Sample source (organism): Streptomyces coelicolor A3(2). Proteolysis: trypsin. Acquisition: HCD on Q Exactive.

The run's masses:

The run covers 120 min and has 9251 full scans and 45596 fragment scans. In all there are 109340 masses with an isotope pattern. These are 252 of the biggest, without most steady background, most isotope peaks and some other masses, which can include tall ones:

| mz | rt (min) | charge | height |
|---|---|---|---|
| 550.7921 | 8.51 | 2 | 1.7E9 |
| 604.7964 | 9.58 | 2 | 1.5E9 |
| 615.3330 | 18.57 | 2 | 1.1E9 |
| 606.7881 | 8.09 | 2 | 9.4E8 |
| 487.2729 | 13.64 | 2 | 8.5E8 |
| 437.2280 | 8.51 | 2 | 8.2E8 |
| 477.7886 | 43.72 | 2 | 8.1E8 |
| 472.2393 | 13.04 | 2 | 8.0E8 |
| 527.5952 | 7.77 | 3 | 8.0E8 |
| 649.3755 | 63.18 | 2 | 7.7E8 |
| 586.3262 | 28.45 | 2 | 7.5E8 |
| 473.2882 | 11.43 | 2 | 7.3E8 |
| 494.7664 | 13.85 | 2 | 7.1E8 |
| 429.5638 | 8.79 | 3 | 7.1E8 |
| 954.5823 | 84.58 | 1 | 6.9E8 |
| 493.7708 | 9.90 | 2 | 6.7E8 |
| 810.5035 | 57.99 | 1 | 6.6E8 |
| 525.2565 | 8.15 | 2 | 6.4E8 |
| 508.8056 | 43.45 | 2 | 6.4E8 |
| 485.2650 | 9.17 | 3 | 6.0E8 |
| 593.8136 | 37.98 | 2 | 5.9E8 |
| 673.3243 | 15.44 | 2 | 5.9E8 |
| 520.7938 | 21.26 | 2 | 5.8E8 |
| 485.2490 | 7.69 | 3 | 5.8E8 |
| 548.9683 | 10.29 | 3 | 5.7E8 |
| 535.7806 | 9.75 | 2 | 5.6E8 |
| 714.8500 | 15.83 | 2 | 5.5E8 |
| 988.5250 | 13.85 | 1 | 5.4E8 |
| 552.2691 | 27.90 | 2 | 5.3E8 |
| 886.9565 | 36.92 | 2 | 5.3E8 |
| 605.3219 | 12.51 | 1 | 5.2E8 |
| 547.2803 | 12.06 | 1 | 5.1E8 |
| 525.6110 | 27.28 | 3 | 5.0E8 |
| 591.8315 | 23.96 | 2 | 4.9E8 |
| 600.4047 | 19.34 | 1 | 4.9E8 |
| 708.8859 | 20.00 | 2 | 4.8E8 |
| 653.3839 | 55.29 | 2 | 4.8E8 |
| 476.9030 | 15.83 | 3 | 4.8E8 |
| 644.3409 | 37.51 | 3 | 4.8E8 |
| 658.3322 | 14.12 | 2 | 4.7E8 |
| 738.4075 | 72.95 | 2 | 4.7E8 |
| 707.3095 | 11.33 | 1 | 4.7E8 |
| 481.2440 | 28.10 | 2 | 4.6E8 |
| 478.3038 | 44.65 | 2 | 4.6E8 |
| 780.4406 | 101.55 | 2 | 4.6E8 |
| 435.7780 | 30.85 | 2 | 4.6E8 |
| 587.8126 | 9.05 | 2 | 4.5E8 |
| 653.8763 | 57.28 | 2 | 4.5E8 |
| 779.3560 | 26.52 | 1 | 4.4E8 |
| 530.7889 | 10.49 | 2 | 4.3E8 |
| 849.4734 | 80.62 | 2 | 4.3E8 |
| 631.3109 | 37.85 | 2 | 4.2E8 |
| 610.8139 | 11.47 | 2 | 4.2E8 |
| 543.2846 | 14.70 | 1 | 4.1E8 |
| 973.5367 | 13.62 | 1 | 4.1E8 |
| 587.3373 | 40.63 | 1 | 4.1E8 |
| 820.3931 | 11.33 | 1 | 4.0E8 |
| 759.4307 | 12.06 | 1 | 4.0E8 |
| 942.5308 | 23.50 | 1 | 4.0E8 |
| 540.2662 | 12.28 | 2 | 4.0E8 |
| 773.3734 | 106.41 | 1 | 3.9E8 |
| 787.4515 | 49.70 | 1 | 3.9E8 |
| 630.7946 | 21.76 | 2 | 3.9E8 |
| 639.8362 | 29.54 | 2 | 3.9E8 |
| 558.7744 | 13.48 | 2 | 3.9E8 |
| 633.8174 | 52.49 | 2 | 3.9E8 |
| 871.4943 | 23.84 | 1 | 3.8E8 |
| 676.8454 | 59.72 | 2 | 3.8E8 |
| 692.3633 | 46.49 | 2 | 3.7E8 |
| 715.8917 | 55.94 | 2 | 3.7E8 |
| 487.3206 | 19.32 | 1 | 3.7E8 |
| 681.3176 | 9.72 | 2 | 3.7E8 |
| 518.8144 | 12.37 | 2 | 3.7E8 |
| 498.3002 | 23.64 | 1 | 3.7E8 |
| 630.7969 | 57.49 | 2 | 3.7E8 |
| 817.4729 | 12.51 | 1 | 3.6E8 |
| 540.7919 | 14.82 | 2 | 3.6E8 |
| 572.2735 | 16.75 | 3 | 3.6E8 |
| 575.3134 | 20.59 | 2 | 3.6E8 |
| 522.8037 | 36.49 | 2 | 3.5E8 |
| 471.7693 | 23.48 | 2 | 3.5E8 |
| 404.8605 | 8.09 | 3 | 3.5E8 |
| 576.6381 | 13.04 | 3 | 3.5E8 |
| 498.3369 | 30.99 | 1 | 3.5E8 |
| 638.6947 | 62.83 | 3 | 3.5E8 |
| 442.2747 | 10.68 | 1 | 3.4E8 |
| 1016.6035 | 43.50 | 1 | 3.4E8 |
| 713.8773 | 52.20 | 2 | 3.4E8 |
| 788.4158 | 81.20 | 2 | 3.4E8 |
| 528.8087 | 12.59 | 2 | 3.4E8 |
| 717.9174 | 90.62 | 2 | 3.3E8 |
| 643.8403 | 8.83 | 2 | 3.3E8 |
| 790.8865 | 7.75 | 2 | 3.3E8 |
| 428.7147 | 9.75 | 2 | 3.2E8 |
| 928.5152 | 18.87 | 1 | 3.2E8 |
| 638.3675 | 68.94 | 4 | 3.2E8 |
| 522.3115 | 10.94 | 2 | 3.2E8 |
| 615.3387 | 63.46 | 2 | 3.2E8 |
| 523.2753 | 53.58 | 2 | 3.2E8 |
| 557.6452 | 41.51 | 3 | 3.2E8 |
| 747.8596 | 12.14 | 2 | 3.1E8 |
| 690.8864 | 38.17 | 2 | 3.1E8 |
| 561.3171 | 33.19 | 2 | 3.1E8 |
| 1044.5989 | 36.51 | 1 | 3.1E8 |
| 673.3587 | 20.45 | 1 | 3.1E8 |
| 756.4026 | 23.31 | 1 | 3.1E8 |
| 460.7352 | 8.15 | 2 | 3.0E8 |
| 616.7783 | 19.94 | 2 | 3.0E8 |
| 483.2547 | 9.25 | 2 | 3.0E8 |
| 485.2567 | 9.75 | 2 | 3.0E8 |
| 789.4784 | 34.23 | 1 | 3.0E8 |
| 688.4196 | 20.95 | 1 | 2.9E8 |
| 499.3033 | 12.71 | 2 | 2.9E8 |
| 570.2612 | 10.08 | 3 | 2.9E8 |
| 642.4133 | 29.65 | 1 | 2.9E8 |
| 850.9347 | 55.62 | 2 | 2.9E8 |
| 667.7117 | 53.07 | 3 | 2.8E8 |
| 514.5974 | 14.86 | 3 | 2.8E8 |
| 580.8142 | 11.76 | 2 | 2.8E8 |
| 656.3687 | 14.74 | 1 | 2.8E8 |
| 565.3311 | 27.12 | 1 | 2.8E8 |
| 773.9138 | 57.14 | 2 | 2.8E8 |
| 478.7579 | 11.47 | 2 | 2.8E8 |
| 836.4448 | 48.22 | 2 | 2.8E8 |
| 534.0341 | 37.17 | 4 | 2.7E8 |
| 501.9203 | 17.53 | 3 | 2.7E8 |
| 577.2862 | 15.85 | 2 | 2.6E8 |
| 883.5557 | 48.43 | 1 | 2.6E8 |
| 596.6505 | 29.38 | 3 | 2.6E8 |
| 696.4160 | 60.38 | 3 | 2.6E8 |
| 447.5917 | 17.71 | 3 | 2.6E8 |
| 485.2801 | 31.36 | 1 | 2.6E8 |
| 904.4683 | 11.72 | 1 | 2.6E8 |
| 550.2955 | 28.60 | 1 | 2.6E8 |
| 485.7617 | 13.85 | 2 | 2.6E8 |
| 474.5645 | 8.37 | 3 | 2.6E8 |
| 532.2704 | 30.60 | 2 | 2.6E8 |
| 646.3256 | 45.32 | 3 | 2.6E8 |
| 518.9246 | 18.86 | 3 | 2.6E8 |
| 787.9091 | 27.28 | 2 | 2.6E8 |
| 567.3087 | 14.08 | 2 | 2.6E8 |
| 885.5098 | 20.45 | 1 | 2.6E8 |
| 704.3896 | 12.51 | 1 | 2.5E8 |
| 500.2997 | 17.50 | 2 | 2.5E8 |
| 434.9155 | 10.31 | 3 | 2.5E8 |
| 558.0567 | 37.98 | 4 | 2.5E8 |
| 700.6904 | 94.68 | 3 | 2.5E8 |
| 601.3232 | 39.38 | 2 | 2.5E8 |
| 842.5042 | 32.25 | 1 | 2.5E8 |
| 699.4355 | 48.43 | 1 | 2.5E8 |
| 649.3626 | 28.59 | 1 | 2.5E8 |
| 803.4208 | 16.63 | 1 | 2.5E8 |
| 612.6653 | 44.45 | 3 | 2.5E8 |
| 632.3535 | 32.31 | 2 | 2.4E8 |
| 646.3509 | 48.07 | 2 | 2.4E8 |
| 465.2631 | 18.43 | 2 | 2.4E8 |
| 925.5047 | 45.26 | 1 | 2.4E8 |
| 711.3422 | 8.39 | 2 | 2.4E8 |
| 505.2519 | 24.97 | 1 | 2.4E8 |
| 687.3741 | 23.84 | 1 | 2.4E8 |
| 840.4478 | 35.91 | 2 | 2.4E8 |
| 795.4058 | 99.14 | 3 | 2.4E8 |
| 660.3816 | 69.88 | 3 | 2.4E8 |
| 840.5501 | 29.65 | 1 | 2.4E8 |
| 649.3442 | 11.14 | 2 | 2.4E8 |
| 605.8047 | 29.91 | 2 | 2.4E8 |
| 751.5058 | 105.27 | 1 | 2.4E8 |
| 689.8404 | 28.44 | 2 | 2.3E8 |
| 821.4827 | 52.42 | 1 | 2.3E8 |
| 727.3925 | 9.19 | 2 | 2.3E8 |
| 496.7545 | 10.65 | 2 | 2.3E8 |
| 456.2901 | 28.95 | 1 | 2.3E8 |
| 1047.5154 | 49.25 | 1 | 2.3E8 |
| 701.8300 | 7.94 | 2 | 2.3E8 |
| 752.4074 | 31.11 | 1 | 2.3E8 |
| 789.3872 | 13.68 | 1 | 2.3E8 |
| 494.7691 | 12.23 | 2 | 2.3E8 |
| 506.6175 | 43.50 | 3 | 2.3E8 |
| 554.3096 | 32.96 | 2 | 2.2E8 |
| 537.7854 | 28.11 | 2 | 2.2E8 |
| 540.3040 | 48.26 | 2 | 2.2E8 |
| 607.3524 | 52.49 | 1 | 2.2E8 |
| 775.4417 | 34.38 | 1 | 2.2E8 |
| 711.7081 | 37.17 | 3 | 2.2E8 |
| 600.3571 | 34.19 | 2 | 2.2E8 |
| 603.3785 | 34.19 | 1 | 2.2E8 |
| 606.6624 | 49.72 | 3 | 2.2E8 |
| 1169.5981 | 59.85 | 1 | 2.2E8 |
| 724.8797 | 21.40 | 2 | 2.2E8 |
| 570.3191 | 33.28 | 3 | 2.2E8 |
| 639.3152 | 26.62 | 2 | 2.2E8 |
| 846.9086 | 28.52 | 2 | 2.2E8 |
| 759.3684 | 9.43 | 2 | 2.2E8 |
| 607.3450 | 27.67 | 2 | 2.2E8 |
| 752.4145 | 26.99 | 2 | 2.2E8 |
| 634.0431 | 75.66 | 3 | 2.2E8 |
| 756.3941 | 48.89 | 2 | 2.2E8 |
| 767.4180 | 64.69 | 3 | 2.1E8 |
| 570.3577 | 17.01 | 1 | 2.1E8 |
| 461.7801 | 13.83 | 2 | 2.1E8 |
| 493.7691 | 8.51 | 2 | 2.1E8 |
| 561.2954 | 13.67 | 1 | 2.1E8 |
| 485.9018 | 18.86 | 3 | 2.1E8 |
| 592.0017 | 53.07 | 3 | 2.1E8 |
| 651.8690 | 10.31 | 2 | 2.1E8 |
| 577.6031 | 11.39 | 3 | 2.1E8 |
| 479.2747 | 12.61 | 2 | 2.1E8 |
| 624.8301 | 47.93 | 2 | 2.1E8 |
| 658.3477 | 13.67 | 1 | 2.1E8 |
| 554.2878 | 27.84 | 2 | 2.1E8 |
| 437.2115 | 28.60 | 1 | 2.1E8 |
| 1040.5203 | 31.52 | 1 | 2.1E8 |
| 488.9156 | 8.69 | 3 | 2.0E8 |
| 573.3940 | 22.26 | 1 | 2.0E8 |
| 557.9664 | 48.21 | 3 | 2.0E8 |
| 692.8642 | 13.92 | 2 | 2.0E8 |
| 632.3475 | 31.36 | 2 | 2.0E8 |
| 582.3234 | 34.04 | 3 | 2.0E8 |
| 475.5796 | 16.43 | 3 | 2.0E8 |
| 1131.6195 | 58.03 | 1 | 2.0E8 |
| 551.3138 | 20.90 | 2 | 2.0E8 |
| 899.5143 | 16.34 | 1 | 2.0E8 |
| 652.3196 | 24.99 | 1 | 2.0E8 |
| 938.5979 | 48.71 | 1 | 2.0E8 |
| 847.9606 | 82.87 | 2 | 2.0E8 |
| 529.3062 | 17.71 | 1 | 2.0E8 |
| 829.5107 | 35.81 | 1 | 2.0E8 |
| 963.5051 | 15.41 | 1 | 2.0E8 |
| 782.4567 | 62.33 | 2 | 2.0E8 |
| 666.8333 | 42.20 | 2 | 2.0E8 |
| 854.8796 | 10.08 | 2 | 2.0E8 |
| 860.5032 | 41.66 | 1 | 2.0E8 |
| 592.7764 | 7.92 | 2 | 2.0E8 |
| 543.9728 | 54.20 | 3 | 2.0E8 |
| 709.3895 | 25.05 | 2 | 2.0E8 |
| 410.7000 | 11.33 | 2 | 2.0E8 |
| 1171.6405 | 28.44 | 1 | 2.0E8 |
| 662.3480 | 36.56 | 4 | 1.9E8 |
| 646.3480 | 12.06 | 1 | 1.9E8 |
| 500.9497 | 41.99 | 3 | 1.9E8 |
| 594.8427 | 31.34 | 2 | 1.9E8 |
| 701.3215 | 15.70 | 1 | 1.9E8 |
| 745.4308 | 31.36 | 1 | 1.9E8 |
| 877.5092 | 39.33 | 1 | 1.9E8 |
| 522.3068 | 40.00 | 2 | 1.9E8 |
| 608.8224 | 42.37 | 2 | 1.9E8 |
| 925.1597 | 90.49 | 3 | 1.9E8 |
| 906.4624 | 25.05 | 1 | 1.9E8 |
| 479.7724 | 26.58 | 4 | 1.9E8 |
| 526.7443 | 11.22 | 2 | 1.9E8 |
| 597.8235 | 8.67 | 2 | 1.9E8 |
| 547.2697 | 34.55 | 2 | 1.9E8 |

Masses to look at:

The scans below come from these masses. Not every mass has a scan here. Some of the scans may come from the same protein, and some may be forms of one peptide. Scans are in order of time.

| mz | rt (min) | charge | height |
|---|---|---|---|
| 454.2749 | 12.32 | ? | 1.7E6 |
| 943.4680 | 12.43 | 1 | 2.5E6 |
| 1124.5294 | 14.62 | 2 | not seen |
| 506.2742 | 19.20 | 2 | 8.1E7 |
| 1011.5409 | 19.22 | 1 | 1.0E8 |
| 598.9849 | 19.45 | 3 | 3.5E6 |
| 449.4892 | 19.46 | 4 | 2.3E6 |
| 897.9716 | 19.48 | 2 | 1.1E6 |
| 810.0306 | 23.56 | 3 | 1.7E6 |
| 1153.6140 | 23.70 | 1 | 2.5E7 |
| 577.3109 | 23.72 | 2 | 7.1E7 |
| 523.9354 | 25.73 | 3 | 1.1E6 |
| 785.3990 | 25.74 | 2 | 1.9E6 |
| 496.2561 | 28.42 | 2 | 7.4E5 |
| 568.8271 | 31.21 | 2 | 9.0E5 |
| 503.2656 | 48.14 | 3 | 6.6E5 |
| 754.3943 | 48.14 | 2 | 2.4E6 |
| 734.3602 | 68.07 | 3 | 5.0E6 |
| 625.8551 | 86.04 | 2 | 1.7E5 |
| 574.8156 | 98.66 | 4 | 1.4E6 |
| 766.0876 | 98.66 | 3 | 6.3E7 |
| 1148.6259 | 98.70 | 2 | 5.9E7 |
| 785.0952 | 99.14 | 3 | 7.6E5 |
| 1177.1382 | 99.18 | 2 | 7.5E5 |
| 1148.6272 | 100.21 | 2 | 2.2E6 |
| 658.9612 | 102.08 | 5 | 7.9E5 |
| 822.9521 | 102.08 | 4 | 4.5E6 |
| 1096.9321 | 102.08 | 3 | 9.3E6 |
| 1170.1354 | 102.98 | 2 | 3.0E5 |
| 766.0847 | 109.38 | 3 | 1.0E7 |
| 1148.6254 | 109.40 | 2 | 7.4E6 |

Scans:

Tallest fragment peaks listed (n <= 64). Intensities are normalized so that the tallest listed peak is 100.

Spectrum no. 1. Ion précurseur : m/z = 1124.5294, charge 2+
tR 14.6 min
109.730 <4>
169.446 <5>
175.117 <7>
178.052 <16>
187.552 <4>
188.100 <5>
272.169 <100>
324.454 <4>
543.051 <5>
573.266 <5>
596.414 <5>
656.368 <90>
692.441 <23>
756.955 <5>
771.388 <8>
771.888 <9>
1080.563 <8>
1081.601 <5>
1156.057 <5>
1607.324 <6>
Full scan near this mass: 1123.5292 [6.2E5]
Assigned peaks: -
Possible peptides: none found

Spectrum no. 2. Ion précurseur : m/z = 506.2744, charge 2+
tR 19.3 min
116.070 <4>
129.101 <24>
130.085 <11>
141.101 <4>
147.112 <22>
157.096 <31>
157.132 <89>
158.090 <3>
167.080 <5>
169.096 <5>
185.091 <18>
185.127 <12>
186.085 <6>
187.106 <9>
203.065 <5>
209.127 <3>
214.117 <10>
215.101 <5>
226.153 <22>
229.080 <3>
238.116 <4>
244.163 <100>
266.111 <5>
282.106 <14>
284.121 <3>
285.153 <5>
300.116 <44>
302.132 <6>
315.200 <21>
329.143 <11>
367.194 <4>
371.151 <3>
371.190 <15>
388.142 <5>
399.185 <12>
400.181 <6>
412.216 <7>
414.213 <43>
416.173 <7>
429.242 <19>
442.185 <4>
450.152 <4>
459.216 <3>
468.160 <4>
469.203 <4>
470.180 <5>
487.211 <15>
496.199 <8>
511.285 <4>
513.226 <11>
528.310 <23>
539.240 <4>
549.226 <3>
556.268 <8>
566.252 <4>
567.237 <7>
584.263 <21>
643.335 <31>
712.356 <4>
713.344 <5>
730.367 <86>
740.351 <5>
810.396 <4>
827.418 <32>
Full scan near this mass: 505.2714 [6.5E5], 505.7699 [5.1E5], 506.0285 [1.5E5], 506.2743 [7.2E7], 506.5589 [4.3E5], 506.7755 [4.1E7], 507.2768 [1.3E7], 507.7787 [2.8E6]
Assigned peaks: y1 +K 147.112; y2 +P 244.163; y3 +A 315.200; y4 +N 429.242; y5 +V 528.310; y6 +D 643.335; y7 +S 730.367; y8 +P 827.418; y8^2 414.213; b2 +AL 185.127; y1-18 129.101; y1-17 130.085; y2-18 226.153; y4-17 412.216; y5-17 511.285; y7-18 712.356; y7-17 713.344; y8-17 810.396; a2 157.132; internal AP-28 141.101; internal PS-28 157.096; internal NA-28 158.090; internal PS-18 167.080; internal AP 169.096; internal PS 185.091; internal NA 186.085; internal DV-28 187.106; internal SD 203.065; internal VN 214.117; internal DV 215.101; internal PSD-18 282.106; internal SDV-18 284.121; internal VNA 285.153; internal PSD 300.116; internal SDV 302.132; internal DVN 329.143; internal PSDV 399.185; internal DVNA 400.181; internal SDVN 416.173; internal PSDVN 513.226; internal PSDVNA 584.263
Possible peptides:
1. ALPSDVNAPK: high

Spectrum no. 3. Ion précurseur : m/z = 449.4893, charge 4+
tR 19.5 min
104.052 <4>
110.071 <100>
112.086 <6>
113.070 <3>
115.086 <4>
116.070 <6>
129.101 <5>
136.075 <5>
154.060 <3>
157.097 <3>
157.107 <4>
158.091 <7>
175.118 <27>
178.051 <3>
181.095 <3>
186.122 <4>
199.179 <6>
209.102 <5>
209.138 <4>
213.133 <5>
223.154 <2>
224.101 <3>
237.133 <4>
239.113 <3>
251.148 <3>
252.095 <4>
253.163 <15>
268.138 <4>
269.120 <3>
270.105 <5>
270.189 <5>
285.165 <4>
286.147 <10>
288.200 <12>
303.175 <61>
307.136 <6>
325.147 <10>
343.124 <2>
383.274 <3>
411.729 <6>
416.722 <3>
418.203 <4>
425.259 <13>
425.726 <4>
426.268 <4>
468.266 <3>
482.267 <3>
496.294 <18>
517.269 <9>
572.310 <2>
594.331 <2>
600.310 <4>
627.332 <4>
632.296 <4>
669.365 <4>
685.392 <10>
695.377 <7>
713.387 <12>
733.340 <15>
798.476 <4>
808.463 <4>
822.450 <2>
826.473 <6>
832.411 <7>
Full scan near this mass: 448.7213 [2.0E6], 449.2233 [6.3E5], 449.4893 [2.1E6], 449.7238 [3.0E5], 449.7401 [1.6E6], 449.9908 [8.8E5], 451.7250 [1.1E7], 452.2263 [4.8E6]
Assigned peaks: y1 +R 175.118; y2 +Q 303.175; y3 +D 418.203; y4 +V 517.269; y5 +D 632.296; y6 +T 733.340; y7 +V 832.411; b3 +LIR 383.274; b8 826.473; b9^2 +H 482.267; y1-18 157.107; y1-17 158.091; y2-18 285.165; y2-17 286.147; b8-18 808.463; a2 199.179; a8 798.476; internal HV-28 209.138; internal HV 237.133; internal TH 239.113; internal IR 270.189; Imm-H 110.071; Imm-R-17 112.086
Possible peptides:
1. LIRPSASTHVTDVDQR: high

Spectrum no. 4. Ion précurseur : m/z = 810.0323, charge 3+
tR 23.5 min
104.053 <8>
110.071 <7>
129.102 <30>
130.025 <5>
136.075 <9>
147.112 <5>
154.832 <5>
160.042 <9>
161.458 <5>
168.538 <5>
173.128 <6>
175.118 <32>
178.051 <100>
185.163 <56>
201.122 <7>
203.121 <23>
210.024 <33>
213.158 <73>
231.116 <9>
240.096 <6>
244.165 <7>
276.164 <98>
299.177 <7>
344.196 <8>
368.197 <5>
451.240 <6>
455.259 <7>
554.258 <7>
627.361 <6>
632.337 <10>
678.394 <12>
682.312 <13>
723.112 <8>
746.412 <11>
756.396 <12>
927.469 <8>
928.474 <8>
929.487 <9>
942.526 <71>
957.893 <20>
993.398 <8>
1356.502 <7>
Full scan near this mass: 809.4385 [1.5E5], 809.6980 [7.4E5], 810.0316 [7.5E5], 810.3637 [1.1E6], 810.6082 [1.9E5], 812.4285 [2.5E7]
Assigned peaks: y1 +R 175.118; y2 +T 276.164; y4 +YD 554.258; y5 +Q 682.312; y17^2 957.893; y18^2 +A 993.398; b2 +VL 213.158; b3 +M 344.196; a2 185.163; internal MV-28 203.121; internal MV 231.116; Imm-M 104.053; Imm-Y 136.075
Possible peptides:
1. VLMVAGSGNN(+0.98)QDNSDDKQYDTR: very low
2. VLMVAGSGN(+0.98)NQDNSDDKQYDTR: very low
3. VLMVAGSGNNQDN(+0.98)SDDKQYDTR: very low
4. VLMVAGSGNNQDNSDDKQYDTR as its M+1 isotope: very low
Deamidation and a 13C precursor both add about 1 Da.

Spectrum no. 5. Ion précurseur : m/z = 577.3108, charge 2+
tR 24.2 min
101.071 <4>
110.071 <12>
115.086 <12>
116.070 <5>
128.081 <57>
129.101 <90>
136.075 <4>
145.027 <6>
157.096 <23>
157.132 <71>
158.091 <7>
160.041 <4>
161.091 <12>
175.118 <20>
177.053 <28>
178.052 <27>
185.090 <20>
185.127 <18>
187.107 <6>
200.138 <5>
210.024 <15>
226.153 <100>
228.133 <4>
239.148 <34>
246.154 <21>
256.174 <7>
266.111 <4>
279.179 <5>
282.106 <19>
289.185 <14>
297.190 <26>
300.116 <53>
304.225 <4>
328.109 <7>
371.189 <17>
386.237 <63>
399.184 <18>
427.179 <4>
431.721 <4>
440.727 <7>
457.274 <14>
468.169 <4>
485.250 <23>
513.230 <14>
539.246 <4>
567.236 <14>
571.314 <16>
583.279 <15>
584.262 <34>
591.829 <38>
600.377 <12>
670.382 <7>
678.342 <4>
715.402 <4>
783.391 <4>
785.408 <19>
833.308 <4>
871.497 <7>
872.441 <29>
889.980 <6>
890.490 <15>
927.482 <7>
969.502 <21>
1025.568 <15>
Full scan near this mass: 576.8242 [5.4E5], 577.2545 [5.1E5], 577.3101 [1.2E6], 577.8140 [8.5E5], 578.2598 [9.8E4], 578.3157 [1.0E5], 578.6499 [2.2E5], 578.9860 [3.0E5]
Compared with scan 2, the neutral mass is about 142.07 Da heavier. The peaks in common include scan 2's b2. Shifted by that mass: scan 2's y1 to 289.185 (y3 here), y2 to 386.237 (y4 here), y3 to 457.274 (y5 here), y4 to 571.314 (y6 here), y5 to 670.382 (y7 here).
Assigned peaks: y2 +AA 161.091; y3 +K 289.185; y4 +P 386.237; y5 +A 457.274; y6 +N 571.314; y7 +V 670.382; y8 +D 785.408; y9 +S 872.441; y10 +P 969.502; y10^2 485.250; b2 +AL 185.127; a2 157.132; internal PSD-18 282.106; internal APK 297.190; internal PSD 300.116; internal PSDV 399.184; internal PSDVN 513.230; internal PSDVNA 584.262
Possible peptides:
1. ALPSDVNAPKAA: high

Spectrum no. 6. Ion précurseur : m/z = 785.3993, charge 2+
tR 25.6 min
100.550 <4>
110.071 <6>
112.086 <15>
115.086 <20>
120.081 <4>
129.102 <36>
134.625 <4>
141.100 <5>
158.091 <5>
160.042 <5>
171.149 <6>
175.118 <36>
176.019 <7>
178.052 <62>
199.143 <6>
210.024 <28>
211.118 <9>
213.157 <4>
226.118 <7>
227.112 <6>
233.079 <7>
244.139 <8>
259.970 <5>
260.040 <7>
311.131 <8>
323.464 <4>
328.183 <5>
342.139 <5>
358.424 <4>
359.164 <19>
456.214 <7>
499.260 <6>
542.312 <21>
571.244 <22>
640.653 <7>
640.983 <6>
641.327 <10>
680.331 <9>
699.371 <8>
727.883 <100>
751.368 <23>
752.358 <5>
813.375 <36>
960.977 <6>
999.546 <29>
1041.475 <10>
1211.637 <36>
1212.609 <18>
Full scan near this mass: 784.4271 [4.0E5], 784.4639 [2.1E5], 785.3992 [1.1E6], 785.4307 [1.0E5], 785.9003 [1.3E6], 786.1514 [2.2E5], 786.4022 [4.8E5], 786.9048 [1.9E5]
Assigned peaks: y1 +R 175.118; y10 999.546; y12 +PD 1211.637; y14^2 +SR 727.883; b3 +DSR 359.164; b4 +P 456.214; b5 +D 571.244; y1-17 158.091; b3-17 342.139; Imm-R-17 112.086
Possible peptides:
1. DSRPDLSGGPQTIAR: fairly high

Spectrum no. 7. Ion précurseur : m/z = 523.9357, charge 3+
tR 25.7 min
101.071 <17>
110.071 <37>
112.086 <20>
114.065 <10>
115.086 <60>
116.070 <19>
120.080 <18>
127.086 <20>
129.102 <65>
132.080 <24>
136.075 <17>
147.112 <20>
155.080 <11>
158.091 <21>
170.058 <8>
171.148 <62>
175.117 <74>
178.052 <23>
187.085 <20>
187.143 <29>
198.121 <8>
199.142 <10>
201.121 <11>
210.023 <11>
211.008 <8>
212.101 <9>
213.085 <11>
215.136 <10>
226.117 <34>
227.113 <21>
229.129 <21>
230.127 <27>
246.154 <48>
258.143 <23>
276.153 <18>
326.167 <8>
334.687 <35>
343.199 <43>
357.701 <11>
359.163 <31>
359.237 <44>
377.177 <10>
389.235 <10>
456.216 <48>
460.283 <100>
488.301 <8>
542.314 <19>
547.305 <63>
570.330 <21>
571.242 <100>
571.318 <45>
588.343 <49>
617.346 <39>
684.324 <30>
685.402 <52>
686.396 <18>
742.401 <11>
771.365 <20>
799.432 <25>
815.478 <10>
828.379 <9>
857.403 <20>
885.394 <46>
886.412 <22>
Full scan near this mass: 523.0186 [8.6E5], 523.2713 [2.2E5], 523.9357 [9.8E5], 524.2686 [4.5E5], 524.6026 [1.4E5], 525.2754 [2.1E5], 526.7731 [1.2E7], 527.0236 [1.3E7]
The same neutral mass as scan 6, in a different charge state and at about the same time. Shared peaks include that scan's b3, b4, b5 and y1.
Assigned peaks: y1 +R 175.117; y2 +A 246.154; y3 +I 359.237; y4 +T 460.283; y5 +Q 588.343; y6 +P 685.402; y6^2 343.199; y8 +GG 799.432; b3 +DSR 359.163; b4 +P 456.216; b5 +D 571.242; b6 +L 684.324; b7 +S 771.365; b8 +G 828.379; b9 +G 885.394; y1-17 158.091; y2-17 229.129; y5-18 570.330; y5-17 571.318; y6-17^2 334.687; b7-18^2 377.177; a9 857.403; internal GP-28 127.086; internal GP 155.080; internal TI-28 187.143; internal PQ-28 198.121; internal LS 201.121; internal GGP 212.101; internal PD 213.085; internal TI 215.136; internal PQ 226.117; internal LSG 258.143; internal PDL 326.167; Imm-Q 101.071; Imm-R-17 112.086
Possible peptides:
1. DSRPDLSGGPQTIAR: high

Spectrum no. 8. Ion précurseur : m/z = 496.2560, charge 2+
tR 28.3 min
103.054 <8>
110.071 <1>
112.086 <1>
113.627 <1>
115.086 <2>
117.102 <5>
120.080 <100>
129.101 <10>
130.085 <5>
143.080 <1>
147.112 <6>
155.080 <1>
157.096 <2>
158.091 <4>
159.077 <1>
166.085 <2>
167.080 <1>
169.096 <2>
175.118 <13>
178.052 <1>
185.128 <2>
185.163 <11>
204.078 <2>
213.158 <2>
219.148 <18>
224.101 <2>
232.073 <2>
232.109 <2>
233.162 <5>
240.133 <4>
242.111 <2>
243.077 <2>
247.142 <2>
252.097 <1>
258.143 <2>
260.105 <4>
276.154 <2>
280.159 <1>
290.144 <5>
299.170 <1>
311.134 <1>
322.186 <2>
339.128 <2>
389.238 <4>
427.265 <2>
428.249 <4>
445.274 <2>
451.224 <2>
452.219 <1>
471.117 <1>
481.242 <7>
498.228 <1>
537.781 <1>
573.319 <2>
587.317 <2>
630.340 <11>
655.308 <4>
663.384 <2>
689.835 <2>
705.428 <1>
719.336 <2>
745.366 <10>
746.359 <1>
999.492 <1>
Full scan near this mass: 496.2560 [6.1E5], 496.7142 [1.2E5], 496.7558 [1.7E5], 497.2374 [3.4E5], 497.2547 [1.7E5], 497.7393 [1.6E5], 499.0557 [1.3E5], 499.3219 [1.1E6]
Assigned peaks: y1 +K 147.112; y2 +E 276.154; y3 +L 389.238; y5 +PS 573.319; y6 +G 630.340; y7 +D 745.366; b2 +FV 247.142; y1-18 129.101; y1-17 130.085; y2-18 258.143; b5-18 498.228; a2 219.148; internal GP 155.080; internal GPS-18 224.101; internal GPS 242.111; Imm-F 120.080
Possible peptides:
1. FVDGPSLEK: high

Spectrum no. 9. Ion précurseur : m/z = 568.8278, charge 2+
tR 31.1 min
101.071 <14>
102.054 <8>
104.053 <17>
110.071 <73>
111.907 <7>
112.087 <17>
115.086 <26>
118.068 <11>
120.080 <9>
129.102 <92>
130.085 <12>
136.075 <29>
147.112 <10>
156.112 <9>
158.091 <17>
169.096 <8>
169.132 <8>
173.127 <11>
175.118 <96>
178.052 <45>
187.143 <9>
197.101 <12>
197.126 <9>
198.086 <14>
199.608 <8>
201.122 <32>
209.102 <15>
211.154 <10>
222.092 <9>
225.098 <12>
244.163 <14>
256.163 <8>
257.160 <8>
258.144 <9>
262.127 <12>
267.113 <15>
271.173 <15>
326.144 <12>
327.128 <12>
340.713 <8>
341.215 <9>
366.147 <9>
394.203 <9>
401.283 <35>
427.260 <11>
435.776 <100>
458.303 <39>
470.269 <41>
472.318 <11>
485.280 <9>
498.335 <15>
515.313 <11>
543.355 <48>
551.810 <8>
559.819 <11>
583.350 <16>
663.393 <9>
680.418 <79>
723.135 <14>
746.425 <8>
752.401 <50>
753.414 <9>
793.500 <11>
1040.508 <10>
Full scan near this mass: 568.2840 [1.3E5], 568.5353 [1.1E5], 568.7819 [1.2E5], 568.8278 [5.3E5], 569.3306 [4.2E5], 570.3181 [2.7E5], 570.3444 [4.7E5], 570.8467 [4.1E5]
Assigned peaks: y1 +R 175.118; y3 +LL 401.283; y4 +A 472.318; y5 +A 543.355; y6 +H 680.418; y6^2 340.713; y7 +I 793.500; y1-17 158.091; y2-17 271.173; y6-17 663.393; b2-18 225.098; b3-18 326.144; b3-17 327.128; a1 101.071; prec-18^2 559.819; internal AAL 256.163; Imm-H 110.071; Imm-R-17 112.087
Possible peptides:
1. QNTIHAALLR: high

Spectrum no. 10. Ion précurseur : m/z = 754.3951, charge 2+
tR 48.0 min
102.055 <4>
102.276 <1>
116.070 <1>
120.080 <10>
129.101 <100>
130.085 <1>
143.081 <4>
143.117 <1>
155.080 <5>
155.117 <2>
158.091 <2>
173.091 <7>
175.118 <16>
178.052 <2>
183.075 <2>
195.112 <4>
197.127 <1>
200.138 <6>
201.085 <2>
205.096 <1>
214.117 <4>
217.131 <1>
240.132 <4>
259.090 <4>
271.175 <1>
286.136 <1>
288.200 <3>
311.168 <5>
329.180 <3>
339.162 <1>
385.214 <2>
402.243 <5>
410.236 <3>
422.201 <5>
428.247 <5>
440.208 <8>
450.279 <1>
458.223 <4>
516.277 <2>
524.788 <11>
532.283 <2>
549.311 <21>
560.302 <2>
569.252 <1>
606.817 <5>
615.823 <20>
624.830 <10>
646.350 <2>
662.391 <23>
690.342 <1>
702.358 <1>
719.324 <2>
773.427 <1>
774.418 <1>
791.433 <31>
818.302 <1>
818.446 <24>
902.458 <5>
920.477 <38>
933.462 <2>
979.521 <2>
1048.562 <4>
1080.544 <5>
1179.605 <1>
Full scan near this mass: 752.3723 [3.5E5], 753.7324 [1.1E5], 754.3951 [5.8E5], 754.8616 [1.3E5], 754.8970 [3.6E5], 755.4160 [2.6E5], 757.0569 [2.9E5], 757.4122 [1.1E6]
Assigned peaks: y1 +R 175.118; y5 549.311; y8 +PAT 818.446; y10 +FD 1080.544; y11 +V 1179.605; b2 +AE 201.085; b3 +K 329.180; b4 +V 428.247; b6 +FD 690.342; y1-17 158.091; y5-17 532.283; b2-18 183.075; b3-18 311.168; b4-18 410.236; a2 173.091; Imm-E 102.055; Imm-F 120.080
Possible peptides:
1. AEKVFDPATGAFVR: high

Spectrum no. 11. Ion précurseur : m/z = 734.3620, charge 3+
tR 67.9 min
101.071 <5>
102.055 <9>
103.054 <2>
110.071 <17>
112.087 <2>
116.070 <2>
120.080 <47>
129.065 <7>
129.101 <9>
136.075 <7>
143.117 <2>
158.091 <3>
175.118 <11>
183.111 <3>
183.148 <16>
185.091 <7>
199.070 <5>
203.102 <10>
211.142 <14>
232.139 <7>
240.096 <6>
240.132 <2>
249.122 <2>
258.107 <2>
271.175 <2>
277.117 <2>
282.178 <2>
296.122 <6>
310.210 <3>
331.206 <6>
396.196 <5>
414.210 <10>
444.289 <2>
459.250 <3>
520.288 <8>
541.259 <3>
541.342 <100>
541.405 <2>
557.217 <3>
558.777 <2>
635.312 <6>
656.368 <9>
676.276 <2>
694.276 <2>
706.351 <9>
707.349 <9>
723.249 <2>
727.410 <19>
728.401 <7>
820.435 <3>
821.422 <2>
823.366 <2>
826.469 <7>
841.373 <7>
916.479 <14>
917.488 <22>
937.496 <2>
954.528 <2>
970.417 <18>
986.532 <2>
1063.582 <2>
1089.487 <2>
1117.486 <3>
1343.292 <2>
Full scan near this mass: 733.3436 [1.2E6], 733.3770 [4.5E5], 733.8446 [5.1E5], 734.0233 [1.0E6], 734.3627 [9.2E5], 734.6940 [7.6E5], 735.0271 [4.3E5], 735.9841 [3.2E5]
Assigned peaks: y1 +R 175.118; y2 +G 232.139; y3 +V 331.206; y4 +L 444.289; y5 +P 541.342; y5^2 271.175; y6 +D 656.368; y7 +A 727.410; y8 +V 826.469; y9 +Q 954.528; b3 +LYH 414.210; b7 841.373; b8 +E 970.417; b9 +F 1117.486; y1-17 158.091; y9-17 937.496; b3-18 396.196; b7-18 823.366; a9 1089.487; internal PL-28 183.148; internal PL 211.142; internal EQ-18 240.096; internal EF-28 249.122; internal EQ 258.107; internal EF 277.117; internal PLV 310.210; internal PDTNE 557.217; Imm-Q 101.071; Imm-E 102.055; Imm-H 110.071; Imm-R-17 112.087; Imm-F 120.080; Imm-Y 136.075
Possible peptides:
1. LYHPDTNEFEQVADPLVGR as its M+1 isotope: fairly high

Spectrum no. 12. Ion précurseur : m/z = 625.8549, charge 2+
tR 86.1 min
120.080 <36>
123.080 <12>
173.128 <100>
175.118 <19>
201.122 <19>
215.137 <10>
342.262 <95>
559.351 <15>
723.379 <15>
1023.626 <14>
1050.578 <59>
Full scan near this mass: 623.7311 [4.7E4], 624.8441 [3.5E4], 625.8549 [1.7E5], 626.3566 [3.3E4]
Assigned peaks: y1 +R 175.118; y5 559.351; y10 1050.578; b2 +SI 201.122; a2 173.128; Imm-F 120.080
Possible peptides:
1. SIGSTFVSLALR: fairly high

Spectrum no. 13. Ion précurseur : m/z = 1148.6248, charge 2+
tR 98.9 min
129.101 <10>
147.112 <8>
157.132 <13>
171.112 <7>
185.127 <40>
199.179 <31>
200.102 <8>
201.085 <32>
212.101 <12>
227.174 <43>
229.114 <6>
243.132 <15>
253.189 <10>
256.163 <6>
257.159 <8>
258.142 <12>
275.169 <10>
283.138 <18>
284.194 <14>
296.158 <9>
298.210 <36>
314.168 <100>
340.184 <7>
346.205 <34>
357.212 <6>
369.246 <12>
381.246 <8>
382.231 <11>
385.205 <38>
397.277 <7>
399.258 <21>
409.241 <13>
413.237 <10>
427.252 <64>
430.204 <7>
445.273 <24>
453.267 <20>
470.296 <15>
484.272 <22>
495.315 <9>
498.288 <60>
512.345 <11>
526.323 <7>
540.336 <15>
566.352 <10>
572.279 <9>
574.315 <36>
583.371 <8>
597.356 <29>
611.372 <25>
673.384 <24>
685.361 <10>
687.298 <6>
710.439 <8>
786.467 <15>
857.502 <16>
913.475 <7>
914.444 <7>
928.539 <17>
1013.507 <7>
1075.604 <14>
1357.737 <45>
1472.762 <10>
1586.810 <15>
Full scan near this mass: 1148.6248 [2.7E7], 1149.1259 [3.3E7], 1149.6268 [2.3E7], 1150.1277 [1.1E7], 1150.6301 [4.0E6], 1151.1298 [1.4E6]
Assigned peaks: y1 +K 147.112; y2 +Q 275.169; y3 +A 346.205; y4 +V 445.273; y5 +E 574.315; y6 +V 673.384; y7 +L 786.467; y8 +A 857.502; y9 +A 928.539; y10 +F 1075.604; y13 +PNA 1357.737; y14 +D 1472.762; y15 +N 1586.810; b2 +IL 227.174; b3 +A 298.210; b4 +E 427.252; b5 +L 540.336; b6 +A 611.372; b7 +V 710.439; y1-18 129.101; y2-18 257.159; y2-17 258.142; b4-18 409.241; a2 199.179; a4 399.258; internal LA-28 157.132; internal AV 171.112; internal LA 185.127; internal AQ 200.102; internal AE 201.085; internal PN 212.101; internal VE 229.114; internal EL 243.132; internal AAL 256.163; internal PNA 283.138; internal LAV 284.194; internal LAE-18 296.158; internal LAE 314.168; internal AELA 385.205; internal ELAV 413.237; internal PNAF 430.204; internal PNAFAA 572.279
Possible peptides:
1. ILAELAVNDPNAFAALVEVAQK: high

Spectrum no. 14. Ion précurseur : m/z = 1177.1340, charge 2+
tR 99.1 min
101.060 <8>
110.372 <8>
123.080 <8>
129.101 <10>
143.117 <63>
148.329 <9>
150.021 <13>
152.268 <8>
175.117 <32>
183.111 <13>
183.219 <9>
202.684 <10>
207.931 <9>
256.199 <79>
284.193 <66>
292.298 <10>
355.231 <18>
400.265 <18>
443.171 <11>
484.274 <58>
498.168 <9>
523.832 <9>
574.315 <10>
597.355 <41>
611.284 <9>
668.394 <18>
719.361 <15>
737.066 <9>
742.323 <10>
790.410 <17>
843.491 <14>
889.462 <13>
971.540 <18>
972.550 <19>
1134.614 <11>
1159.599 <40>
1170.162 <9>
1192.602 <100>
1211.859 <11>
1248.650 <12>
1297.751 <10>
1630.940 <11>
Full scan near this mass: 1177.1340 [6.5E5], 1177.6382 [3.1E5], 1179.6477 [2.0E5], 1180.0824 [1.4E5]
Assigned peaks: y5 574.315; b2 +(+57.02)-IL 284.193; b3 +A 355.231; b4 +E 484.274; b5 +L 597.355; b6 +A 668.394; y1-18 129.101; a1 143.117; a2 256.199
Possible peptides:
1. (+57.02)-ILAELAVNDPNAFAALVEVAQK: low

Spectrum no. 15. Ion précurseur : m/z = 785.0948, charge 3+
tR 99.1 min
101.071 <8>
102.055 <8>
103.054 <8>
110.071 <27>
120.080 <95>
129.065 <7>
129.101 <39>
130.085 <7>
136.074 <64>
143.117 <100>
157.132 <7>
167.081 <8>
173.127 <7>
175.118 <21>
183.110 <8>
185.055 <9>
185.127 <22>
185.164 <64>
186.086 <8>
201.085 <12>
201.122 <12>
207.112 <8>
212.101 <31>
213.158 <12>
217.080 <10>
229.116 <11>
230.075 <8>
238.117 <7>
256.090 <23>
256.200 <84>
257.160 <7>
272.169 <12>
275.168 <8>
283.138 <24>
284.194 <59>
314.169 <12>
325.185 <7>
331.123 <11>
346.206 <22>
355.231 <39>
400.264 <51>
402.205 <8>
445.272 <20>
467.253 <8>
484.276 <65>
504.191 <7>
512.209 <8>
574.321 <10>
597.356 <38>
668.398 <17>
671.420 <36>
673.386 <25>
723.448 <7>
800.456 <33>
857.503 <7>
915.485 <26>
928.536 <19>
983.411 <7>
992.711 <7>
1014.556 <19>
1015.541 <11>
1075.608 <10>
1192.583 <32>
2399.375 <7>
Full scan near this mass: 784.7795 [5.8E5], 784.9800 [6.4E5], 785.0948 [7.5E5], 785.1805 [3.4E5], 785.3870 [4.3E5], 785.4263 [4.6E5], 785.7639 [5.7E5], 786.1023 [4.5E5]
Relative to scan 13, the neutral mass is about 57.03 Da heavier. Recurring here: that scan's y2, y3, y4, y5, y6, y8, y9 and y10. Moved by the same mass: scan 13's b2 to 284.194, b3 to 355.231, b4 to 484.276, b5 to 597.356, b6 to 668.398.
Assigned peaks: y2 +QK 275.168; y3 +A 346.206; y4 +V 445.272; y5 +E 574.321; y6 +V 673.386; y8 +AL 857.503; y9 +A 928.536; y10 +F 1075.608; b2 +(+57.02)-IL 284.194; b3 +A 355.231; b4 +E 484.276; b5 +L 597.356; b6 +A 668.398; y1-18 129.101; y1-17 130.085; y2-18 257.160; a1 143.117; a2 256.200; internal LA-28 157.132; internal LA 185.127; internal LV-28 185.164; internal NA 186.086; internal AE 201.085; internal VE-28 201.122; internal PN 212.101; internal LV 213.158; internal VE 229.116; internal ND 230.075; internal PNA 283.138; internal LAE 314.169; Imm-Q 101.071; Imm-E 102.055; Imm-F 120.080
Possible peptides:
1. (+57.02)-ILAELAVNDPNAFAALVEVAQK: medium

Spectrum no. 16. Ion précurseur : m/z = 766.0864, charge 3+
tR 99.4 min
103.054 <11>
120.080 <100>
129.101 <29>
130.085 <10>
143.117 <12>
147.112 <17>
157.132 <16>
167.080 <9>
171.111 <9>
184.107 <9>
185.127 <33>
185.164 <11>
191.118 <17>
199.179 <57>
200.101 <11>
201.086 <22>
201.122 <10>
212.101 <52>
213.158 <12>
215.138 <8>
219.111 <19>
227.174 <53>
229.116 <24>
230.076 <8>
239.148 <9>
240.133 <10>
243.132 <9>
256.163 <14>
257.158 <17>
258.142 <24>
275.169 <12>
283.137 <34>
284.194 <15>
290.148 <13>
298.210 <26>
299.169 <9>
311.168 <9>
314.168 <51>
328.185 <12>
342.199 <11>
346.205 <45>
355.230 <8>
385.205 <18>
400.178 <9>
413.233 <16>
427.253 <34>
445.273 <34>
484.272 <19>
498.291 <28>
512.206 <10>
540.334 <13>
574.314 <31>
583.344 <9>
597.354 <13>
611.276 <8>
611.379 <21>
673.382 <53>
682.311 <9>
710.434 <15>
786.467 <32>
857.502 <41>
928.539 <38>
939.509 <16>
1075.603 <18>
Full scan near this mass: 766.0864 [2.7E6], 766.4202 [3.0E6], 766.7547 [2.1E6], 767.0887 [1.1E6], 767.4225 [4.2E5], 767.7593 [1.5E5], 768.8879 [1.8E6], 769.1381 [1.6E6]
Same neutral mass as scan 13, at another charge. Shared peaks include scan 13's y3, y4, y5, y6, y7, y8, y9 and y10.
Assigned peaks: y1 +K 147.112; y2 +Q 275.169; y3 +A 346.205; y4 +V 445.273; y5 +E 574.314; y6 +V 673.382; y7 +L 786.467; y8 +A 857.502; y9 +A 928.539; y10 +F 1075.603; b2 +IL 227.174; b3 +A 298.210; b4 +E 427.253; b5 +L 540.334; b7 +AV 710.434; b9 +ND 939.509; y1-18 129.101; y1-17 130.085; y2-18 257.158; y2-17 258.142; a2 199.179; internal AV-28 143.117; internal LA-28 157.132; internal AV 171.111; internal PN-28 184.107; internal LA 185.127; internal LV-28 185.164; internal AF-28 191.118; internal AQ 200.101; internal AE 201.086; internal VE-28 201.122; internal PN 212.101; internal LV 213.158; internal EL-28 215.138; internal AF 219.111; internal VE 229.116; internal ND 230.076; internal EL 243.132; internal AAL 256.163; internal PNA 283.137; internal LAV 284.194; internal AFA 290.148; internal VAQ 299.169; internal LAE 314.168; internal VEV 328.185; internal LVE 342.199; internal AALV 355.230; internal AELA 385.205; internal AVND 400.178; internal ELAV 413.233; Imm-F 120.080
Possible peptides:
1. ILAELAVNDPNAFAALVEVAQK: high

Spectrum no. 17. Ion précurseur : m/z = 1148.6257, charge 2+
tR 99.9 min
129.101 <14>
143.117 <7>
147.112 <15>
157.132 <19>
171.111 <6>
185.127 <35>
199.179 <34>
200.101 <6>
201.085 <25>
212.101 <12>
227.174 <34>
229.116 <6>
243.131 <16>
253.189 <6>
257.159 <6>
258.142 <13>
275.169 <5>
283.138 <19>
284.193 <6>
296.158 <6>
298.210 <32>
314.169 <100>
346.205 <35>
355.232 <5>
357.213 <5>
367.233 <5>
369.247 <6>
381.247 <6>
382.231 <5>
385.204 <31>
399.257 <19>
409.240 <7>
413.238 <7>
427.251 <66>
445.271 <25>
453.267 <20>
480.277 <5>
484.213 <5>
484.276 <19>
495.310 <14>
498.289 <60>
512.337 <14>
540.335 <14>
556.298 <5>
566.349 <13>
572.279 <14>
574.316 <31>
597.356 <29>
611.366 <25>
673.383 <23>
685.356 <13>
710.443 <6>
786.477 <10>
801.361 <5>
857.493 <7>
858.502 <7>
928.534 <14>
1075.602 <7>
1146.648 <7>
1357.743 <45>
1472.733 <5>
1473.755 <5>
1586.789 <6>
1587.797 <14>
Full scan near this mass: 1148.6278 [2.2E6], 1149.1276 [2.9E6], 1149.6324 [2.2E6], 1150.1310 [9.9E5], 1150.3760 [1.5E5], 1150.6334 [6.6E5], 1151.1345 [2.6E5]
Same neutral mass as scan 16, at another charge. Shared peaks include scan 16's y3, y4, y5, y6, y7, y8, y9 and y10.
Assigned peaks: y1 +K 147.112; y2 +Q 275.169; y3 +A 346.205; y4 +V 445.271; y5 +E 574.316; y6 +V 673.383; y7 +L 786.477; y8 +A 857.493; y9 +A 928.534; y10 +F 1075.602; y11 +A 1146.648; y13 +PN 1357.743; y15 +ND 1586.789; b2 +IL 227.174; b3 +A 298.210; b4 +E 427.251; b5 +L 540.335; b6 +A 611.366; b7 +V 710.443; y1-18 129.101; y2-18 257.159; y2-17 258.142; y5-18 556.298; b4-18 409.240; a2 199.179; a4 399.257; a5 512.337; internal AV-28 143.117; internal LA-28 157.132; internal AV 171.111; internal LA 185.127; internal AQ 200.101; internal AE 201.085; internal PN 212.101; internal VE 229.116; internal EL 243.131; internal PNA 283.138; internal LAV 284.193; internal LAE-18 296.158; internal LAE 314.169; internal AALV 355.232; internal AELA 385.204; internal ELAV 413.238; internal PNAFAA 572.279; y8+i 858.502
Possible peptides:
1. ILAELAVNDPNAFAALVEVAQK: high

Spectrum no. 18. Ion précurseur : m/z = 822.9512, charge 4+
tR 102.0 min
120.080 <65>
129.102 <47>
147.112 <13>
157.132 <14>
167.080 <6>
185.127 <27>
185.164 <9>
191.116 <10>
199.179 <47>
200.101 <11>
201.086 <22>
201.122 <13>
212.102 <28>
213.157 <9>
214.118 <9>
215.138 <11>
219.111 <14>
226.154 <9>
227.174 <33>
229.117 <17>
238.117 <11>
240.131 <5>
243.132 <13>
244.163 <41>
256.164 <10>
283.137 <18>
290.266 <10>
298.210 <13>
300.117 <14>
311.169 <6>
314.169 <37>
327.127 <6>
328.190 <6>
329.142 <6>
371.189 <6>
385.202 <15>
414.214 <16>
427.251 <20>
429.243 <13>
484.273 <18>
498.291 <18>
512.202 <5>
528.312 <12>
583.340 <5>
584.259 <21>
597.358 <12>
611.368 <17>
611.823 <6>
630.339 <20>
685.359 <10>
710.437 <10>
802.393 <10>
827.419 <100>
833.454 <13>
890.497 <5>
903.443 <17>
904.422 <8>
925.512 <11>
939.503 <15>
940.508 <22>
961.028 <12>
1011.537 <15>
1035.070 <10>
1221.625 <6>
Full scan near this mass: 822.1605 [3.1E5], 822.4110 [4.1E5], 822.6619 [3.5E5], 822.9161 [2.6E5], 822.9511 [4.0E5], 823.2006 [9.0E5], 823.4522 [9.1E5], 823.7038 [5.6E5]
Relative to scan 16, the neutral mass is about 992.54 Da heavier. Shared peaks include that scan's b2, b3, b4, b7, b9 and y1.
Assigned peaks: y1 +K 147.112; y2 +P 244.163; y4 +NA 429.243; y5 +V 528.312; y8 +PSD 827.419; y8^2 414.214; y9 +L 940.508; y10 +A 1011.537; y16^2 833.454; y18^2 +AL 925.512; y19^2 +A 961.028; b2 +IL 227.174; b3 +A 298.210; b4 +E 427.251; b6 +LA 611.368; b7 +V 710.437; b9 +ND 939.503; b12 +PNA 1221.625; y1-18 129.102; y2-18 226.154; a2 199.179; internal LA-28 157.132; internal LA 185.127; internal LV-28 185.164; internal AF-28 191.116; internal AQ 200.101; internal AE 201.086; internal VE-28 201.122; internal PN 212.102; internal LV 213.157; internal VN 214.118; internal EL-28 215.138; internal AF 219.111; internal VE 229.117; internal EL 243.132; internal AAL 256.164; internal PNA 283.137; internal PSD 300.117; internal LAE 314.169; internal NDP 327.127; internal VND 329.142; internal AELA 385.202; internal PSDVNA 584.259; Imm-F 120.080
Possible peptides:
1. ILAELAVNDPNAFAALVEVAQKALPSDVNAPK: fairly high

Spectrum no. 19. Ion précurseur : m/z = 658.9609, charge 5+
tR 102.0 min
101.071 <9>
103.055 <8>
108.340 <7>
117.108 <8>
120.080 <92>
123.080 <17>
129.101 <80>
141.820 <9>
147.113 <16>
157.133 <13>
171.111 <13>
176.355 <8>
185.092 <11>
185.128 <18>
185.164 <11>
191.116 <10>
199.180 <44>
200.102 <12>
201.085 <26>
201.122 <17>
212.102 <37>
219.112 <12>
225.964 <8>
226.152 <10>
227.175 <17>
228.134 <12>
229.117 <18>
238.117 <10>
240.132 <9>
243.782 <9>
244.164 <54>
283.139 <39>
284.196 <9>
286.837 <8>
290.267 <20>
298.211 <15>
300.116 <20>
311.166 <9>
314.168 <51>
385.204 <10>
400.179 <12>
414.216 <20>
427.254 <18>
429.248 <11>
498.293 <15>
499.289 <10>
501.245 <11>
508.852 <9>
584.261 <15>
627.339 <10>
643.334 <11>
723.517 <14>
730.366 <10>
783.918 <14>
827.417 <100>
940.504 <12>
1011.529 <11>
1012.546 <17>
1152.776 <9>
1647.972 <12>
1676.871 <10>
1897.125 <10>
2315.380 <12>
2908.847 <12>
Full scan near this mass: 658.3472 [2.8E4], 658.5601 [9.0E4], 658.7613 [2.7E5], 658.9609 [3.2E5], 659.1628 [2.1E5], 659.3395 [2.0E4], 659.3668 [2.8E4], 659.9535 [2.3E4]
Assigned peaks: y1 +K 147.113; y2 +P 244.164; y4 +NA 429.248; y6 +DV 643.334; y7 +S 730.366; y8 +P 827.417; y8^2 414.216; y9 +L 940.504; y10 +A 1011.529; y15^2 783.918; b2 +IL 227.175; b3 +A 298.211; b4 +E 427.254; y1-18 129.101; y2-18 226.152; a2 199.180; internal PNA 283.139; internal LAV 284.196; internal PSD 300.116; internal LAE 314.168; internal AELA 385.204; internal AVND 400.179; internal PNAFA 501.245; internal PSDVNA 584.261; Imm-Q 101.071; Imm-F 120.080
Possible peptides:
1. ILAELAVNDPNAFAALVEVAQKALPSDVNAPK as its M+2 isotope: fairly high

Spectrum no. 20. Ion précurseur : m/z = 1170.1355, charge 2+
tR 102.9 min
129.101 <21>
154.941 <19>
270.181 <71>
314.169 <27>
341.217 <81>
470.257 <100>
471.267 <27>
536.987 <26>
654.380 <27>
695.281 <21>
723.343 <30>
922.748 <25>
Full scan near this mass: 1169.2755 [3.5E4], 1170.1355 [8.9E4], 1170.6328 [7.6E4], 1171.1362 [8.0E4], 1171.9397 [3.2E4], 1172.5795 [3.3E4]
Assigned peaks: b2 +(+43.01)-IL 270.181; b3 +A 341.217; b4 +E 470.257; b6 +LA 654.380; a1 129.101; internal LAE 314.169
Possible peptides:
1. (+43.01)-ILAELAVNDPNAFAALVEVAQK: low

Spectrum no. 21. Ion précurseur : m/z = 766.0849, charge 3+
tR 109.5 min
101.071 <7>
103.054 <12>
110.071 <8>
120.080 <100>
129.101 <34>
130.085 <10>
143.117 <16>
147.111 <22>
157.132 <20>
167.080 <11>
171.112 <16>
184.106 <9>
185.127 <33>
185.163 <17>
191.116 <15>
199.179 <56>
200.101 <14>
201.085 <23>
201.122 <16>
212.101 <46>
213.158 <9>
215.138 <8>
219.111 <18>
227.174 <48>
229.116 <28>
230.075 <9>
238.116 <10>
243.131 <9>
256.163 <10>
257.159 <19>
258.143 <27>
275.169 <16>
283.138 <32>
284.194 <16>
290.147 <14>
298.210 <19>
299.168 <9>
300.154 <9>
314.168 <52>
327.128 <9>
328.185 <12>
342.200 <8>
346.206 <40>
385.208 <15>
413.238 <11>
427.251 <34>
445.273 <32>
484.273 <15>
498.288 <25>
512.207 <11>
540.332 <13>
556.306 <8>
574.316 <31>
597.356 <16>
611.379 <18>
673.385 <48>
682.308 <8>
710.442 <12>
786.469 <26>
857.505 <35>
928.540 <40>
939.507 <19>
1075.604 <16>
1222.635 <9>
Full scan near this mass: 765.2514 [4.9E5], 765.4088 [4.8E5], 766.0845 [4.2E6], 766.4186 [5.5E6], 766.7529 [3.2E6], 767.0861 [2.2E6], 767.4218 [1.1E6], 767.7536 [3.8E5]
The same neutral mass as scan 13, at another charge, but 11 min later. The peaks in common include scan 13's y3, y4, y5, y6, y7, y8, y9 and y10.
Assigned peaks: y1 +K 147.111; y2 +Q 275.169; y3 +A 346.206; y4 +V 445.273; y5 +E 574.316; y6 +V 673.385; y7 +L 786.469; y8 +A 857.505; y9 +A 928.540; y10 +F 1075.604; b2 +IL 227.174; b3 +A 298.210; b4 +E 427.251; b5 +L 540.332; b7 +AV 710.442; b9 +ND 939.507; y1-18 129.101; y1-17 130.085; y2-18 257.159; y2-17 258.143; y5-18 556.306; a2 199.179; internal AV-28 143.117; internal LA-28 157.132; internal AV 171.112; internal PN-28 184.106; internal LA 185.127; internal LV-28 185.163; internal AF-28 191.116; internal AQ 200.101; internal AE 201.085; internal VE-28 201.122; internal PN 212.101; internal LV 213.158; internal EL-28 215.138; internal AF 219.111; internal VE 229.116; internal ND 230.075; internal EL 243.131; internal AAL 256.163; internal PNA 283.138; internal LAV 284.194; internal AFA 290.147; internal VAQ 299.168; internal EVA 300.154; internal LAE 314.168; internal NDP 327.128; internal VEV 328.185; internal LVE 342.200; internal AELA 385.208; internal ELAV 413.238; Imm-Q 101.071; Imm-F 120.080
Possible peptides:
1. ILAELAVNDPNAFAALVEVAQK: high

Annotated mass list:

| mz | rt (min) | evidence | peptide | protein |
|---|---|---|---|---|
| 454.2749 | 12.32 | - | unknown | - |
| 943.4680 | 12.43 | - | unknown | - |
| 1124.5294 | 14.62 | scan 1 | unknown | - |
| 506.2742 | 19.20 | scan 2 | ALPSDVNAPK | rplT |
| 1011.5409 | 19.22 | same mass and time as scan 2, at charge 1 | ALPSDVNAPK | rplT |
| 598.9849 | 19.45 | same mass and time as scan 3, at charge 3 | LIRPSASTHVTDVDQR | Secreted protein (Q9RDB4) |
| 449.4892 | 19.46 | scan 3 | LIRPSASTHVTDVDQR | Secreted protein (Q9RDB4) |
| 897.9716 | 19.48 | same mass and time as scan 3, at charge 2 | LIRPSASTHVTDVDQR | Secreted protein (Q9RDB4) |
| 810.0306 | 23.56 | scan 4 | VLMVAGSGNN(+0.98)QDNSDDKQYDTR (only a guess) | Secreted protein (Q9RDB4), if the peptide is right |
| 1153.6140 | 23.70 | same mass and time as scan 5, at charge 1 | ALPSDVNAPKAA | rplT |
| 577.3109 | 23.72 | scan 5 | ALPSDVNAPKAA | rplT |
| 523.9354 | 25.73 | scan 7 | DSRPDLSGGPQTIAR | Secreted protein (Q9RDB4) |
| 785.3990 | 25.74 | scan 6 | DSRPDLSGGPQTIAR | Secreted protein (Q9RDB4) |
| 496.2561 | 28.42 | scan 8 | FVDGPSLEK | Secreted protein (Q9RDB4) |
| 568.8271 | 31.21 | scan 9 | QNTIHAALLR | Secreted protein (Q9RDB4) |
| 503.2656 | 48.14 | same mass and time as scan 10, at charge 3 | AEKVFDPATGAFVR | Secreted protein (Q9RDB4) |
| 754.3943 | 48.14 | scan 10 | AEKVFDPATGAFVR | Secreted protein (Q9RDB4) |
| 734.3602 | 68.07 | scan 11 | LYHPDTNEFEQVADPLVGR as its M+1 isotope | Secreted protein (Q9RDB4) |
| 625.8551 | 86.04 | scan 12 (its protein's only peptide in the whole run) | SIGSTFVSLALR | cvnA5 (rests on one peptide) |
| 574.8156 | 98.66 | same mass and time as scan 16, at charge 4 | ILAELAVNDPNAFAALVEVAQK | rplT |
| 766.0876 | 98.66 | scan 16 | ILAELAVNDPNAFAALVEVAQK | rplT |
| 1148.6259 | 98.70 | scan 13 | ILAELAVNDPNAFAALVEVAQK | rplT |
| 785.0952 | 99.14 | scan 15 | (+57.02)-ILAELAVNDPNAFAALVEVAQK (uncertain) | rplT, if the peptide is right |
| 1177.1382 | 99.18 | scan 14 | (+57.02)-ILAELAVNDPNAFAALVEVAQK (only a guess) | rplT, if the peptide is right |
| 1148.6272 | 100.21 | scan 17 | ILAELAVNDPNAFAALVEVAQK | rplT |
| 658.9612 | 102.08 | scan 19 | ILAELAVNDPNAFAALVEVAQKALPSDVNAPK as its M+2 isotope | rplT |
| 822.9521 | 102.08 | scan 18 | ILAELAVNDPNAFAALVEVAQKALPSDVNAPK | rplT |
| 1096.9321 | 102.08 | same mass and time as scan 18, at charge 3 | ILAELAVNDPNAFAALVEVAQKALPSDVNAPK | rplT |
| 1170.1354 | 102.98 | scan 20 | (+43.01)-ILAELAVNDPNAFAALVEVAQK (only a guess) | rplT, if the peptide is right |
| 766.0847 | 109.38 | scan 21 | ILAELAVNDPNAFAALVEVAQK | rplT |
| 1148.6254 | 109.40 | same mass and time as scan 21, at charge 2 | ILAELAVNDPNAFAALVEVAQK | rplT |

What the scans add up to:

- Scans 2, 5, 13, 16, 17, 18, 19 and 21: 4 peptides of Large ribosomal subunit protein bL20 (rplT, O88058). These scans cover residues 94-127 of its 127 residues. Scans 14, 15 and 20 may belong here too.
- Scans 3, 6, 7, 8, 9, 10 and 11: 6 peptides of Secreted protein (SCO2837, Q9RDB4). These scans cover residues 67-76, 194-207, 436-444, 481-499, 548-562 and 581-596 of its 645 residues. Scan 4 may belong here too.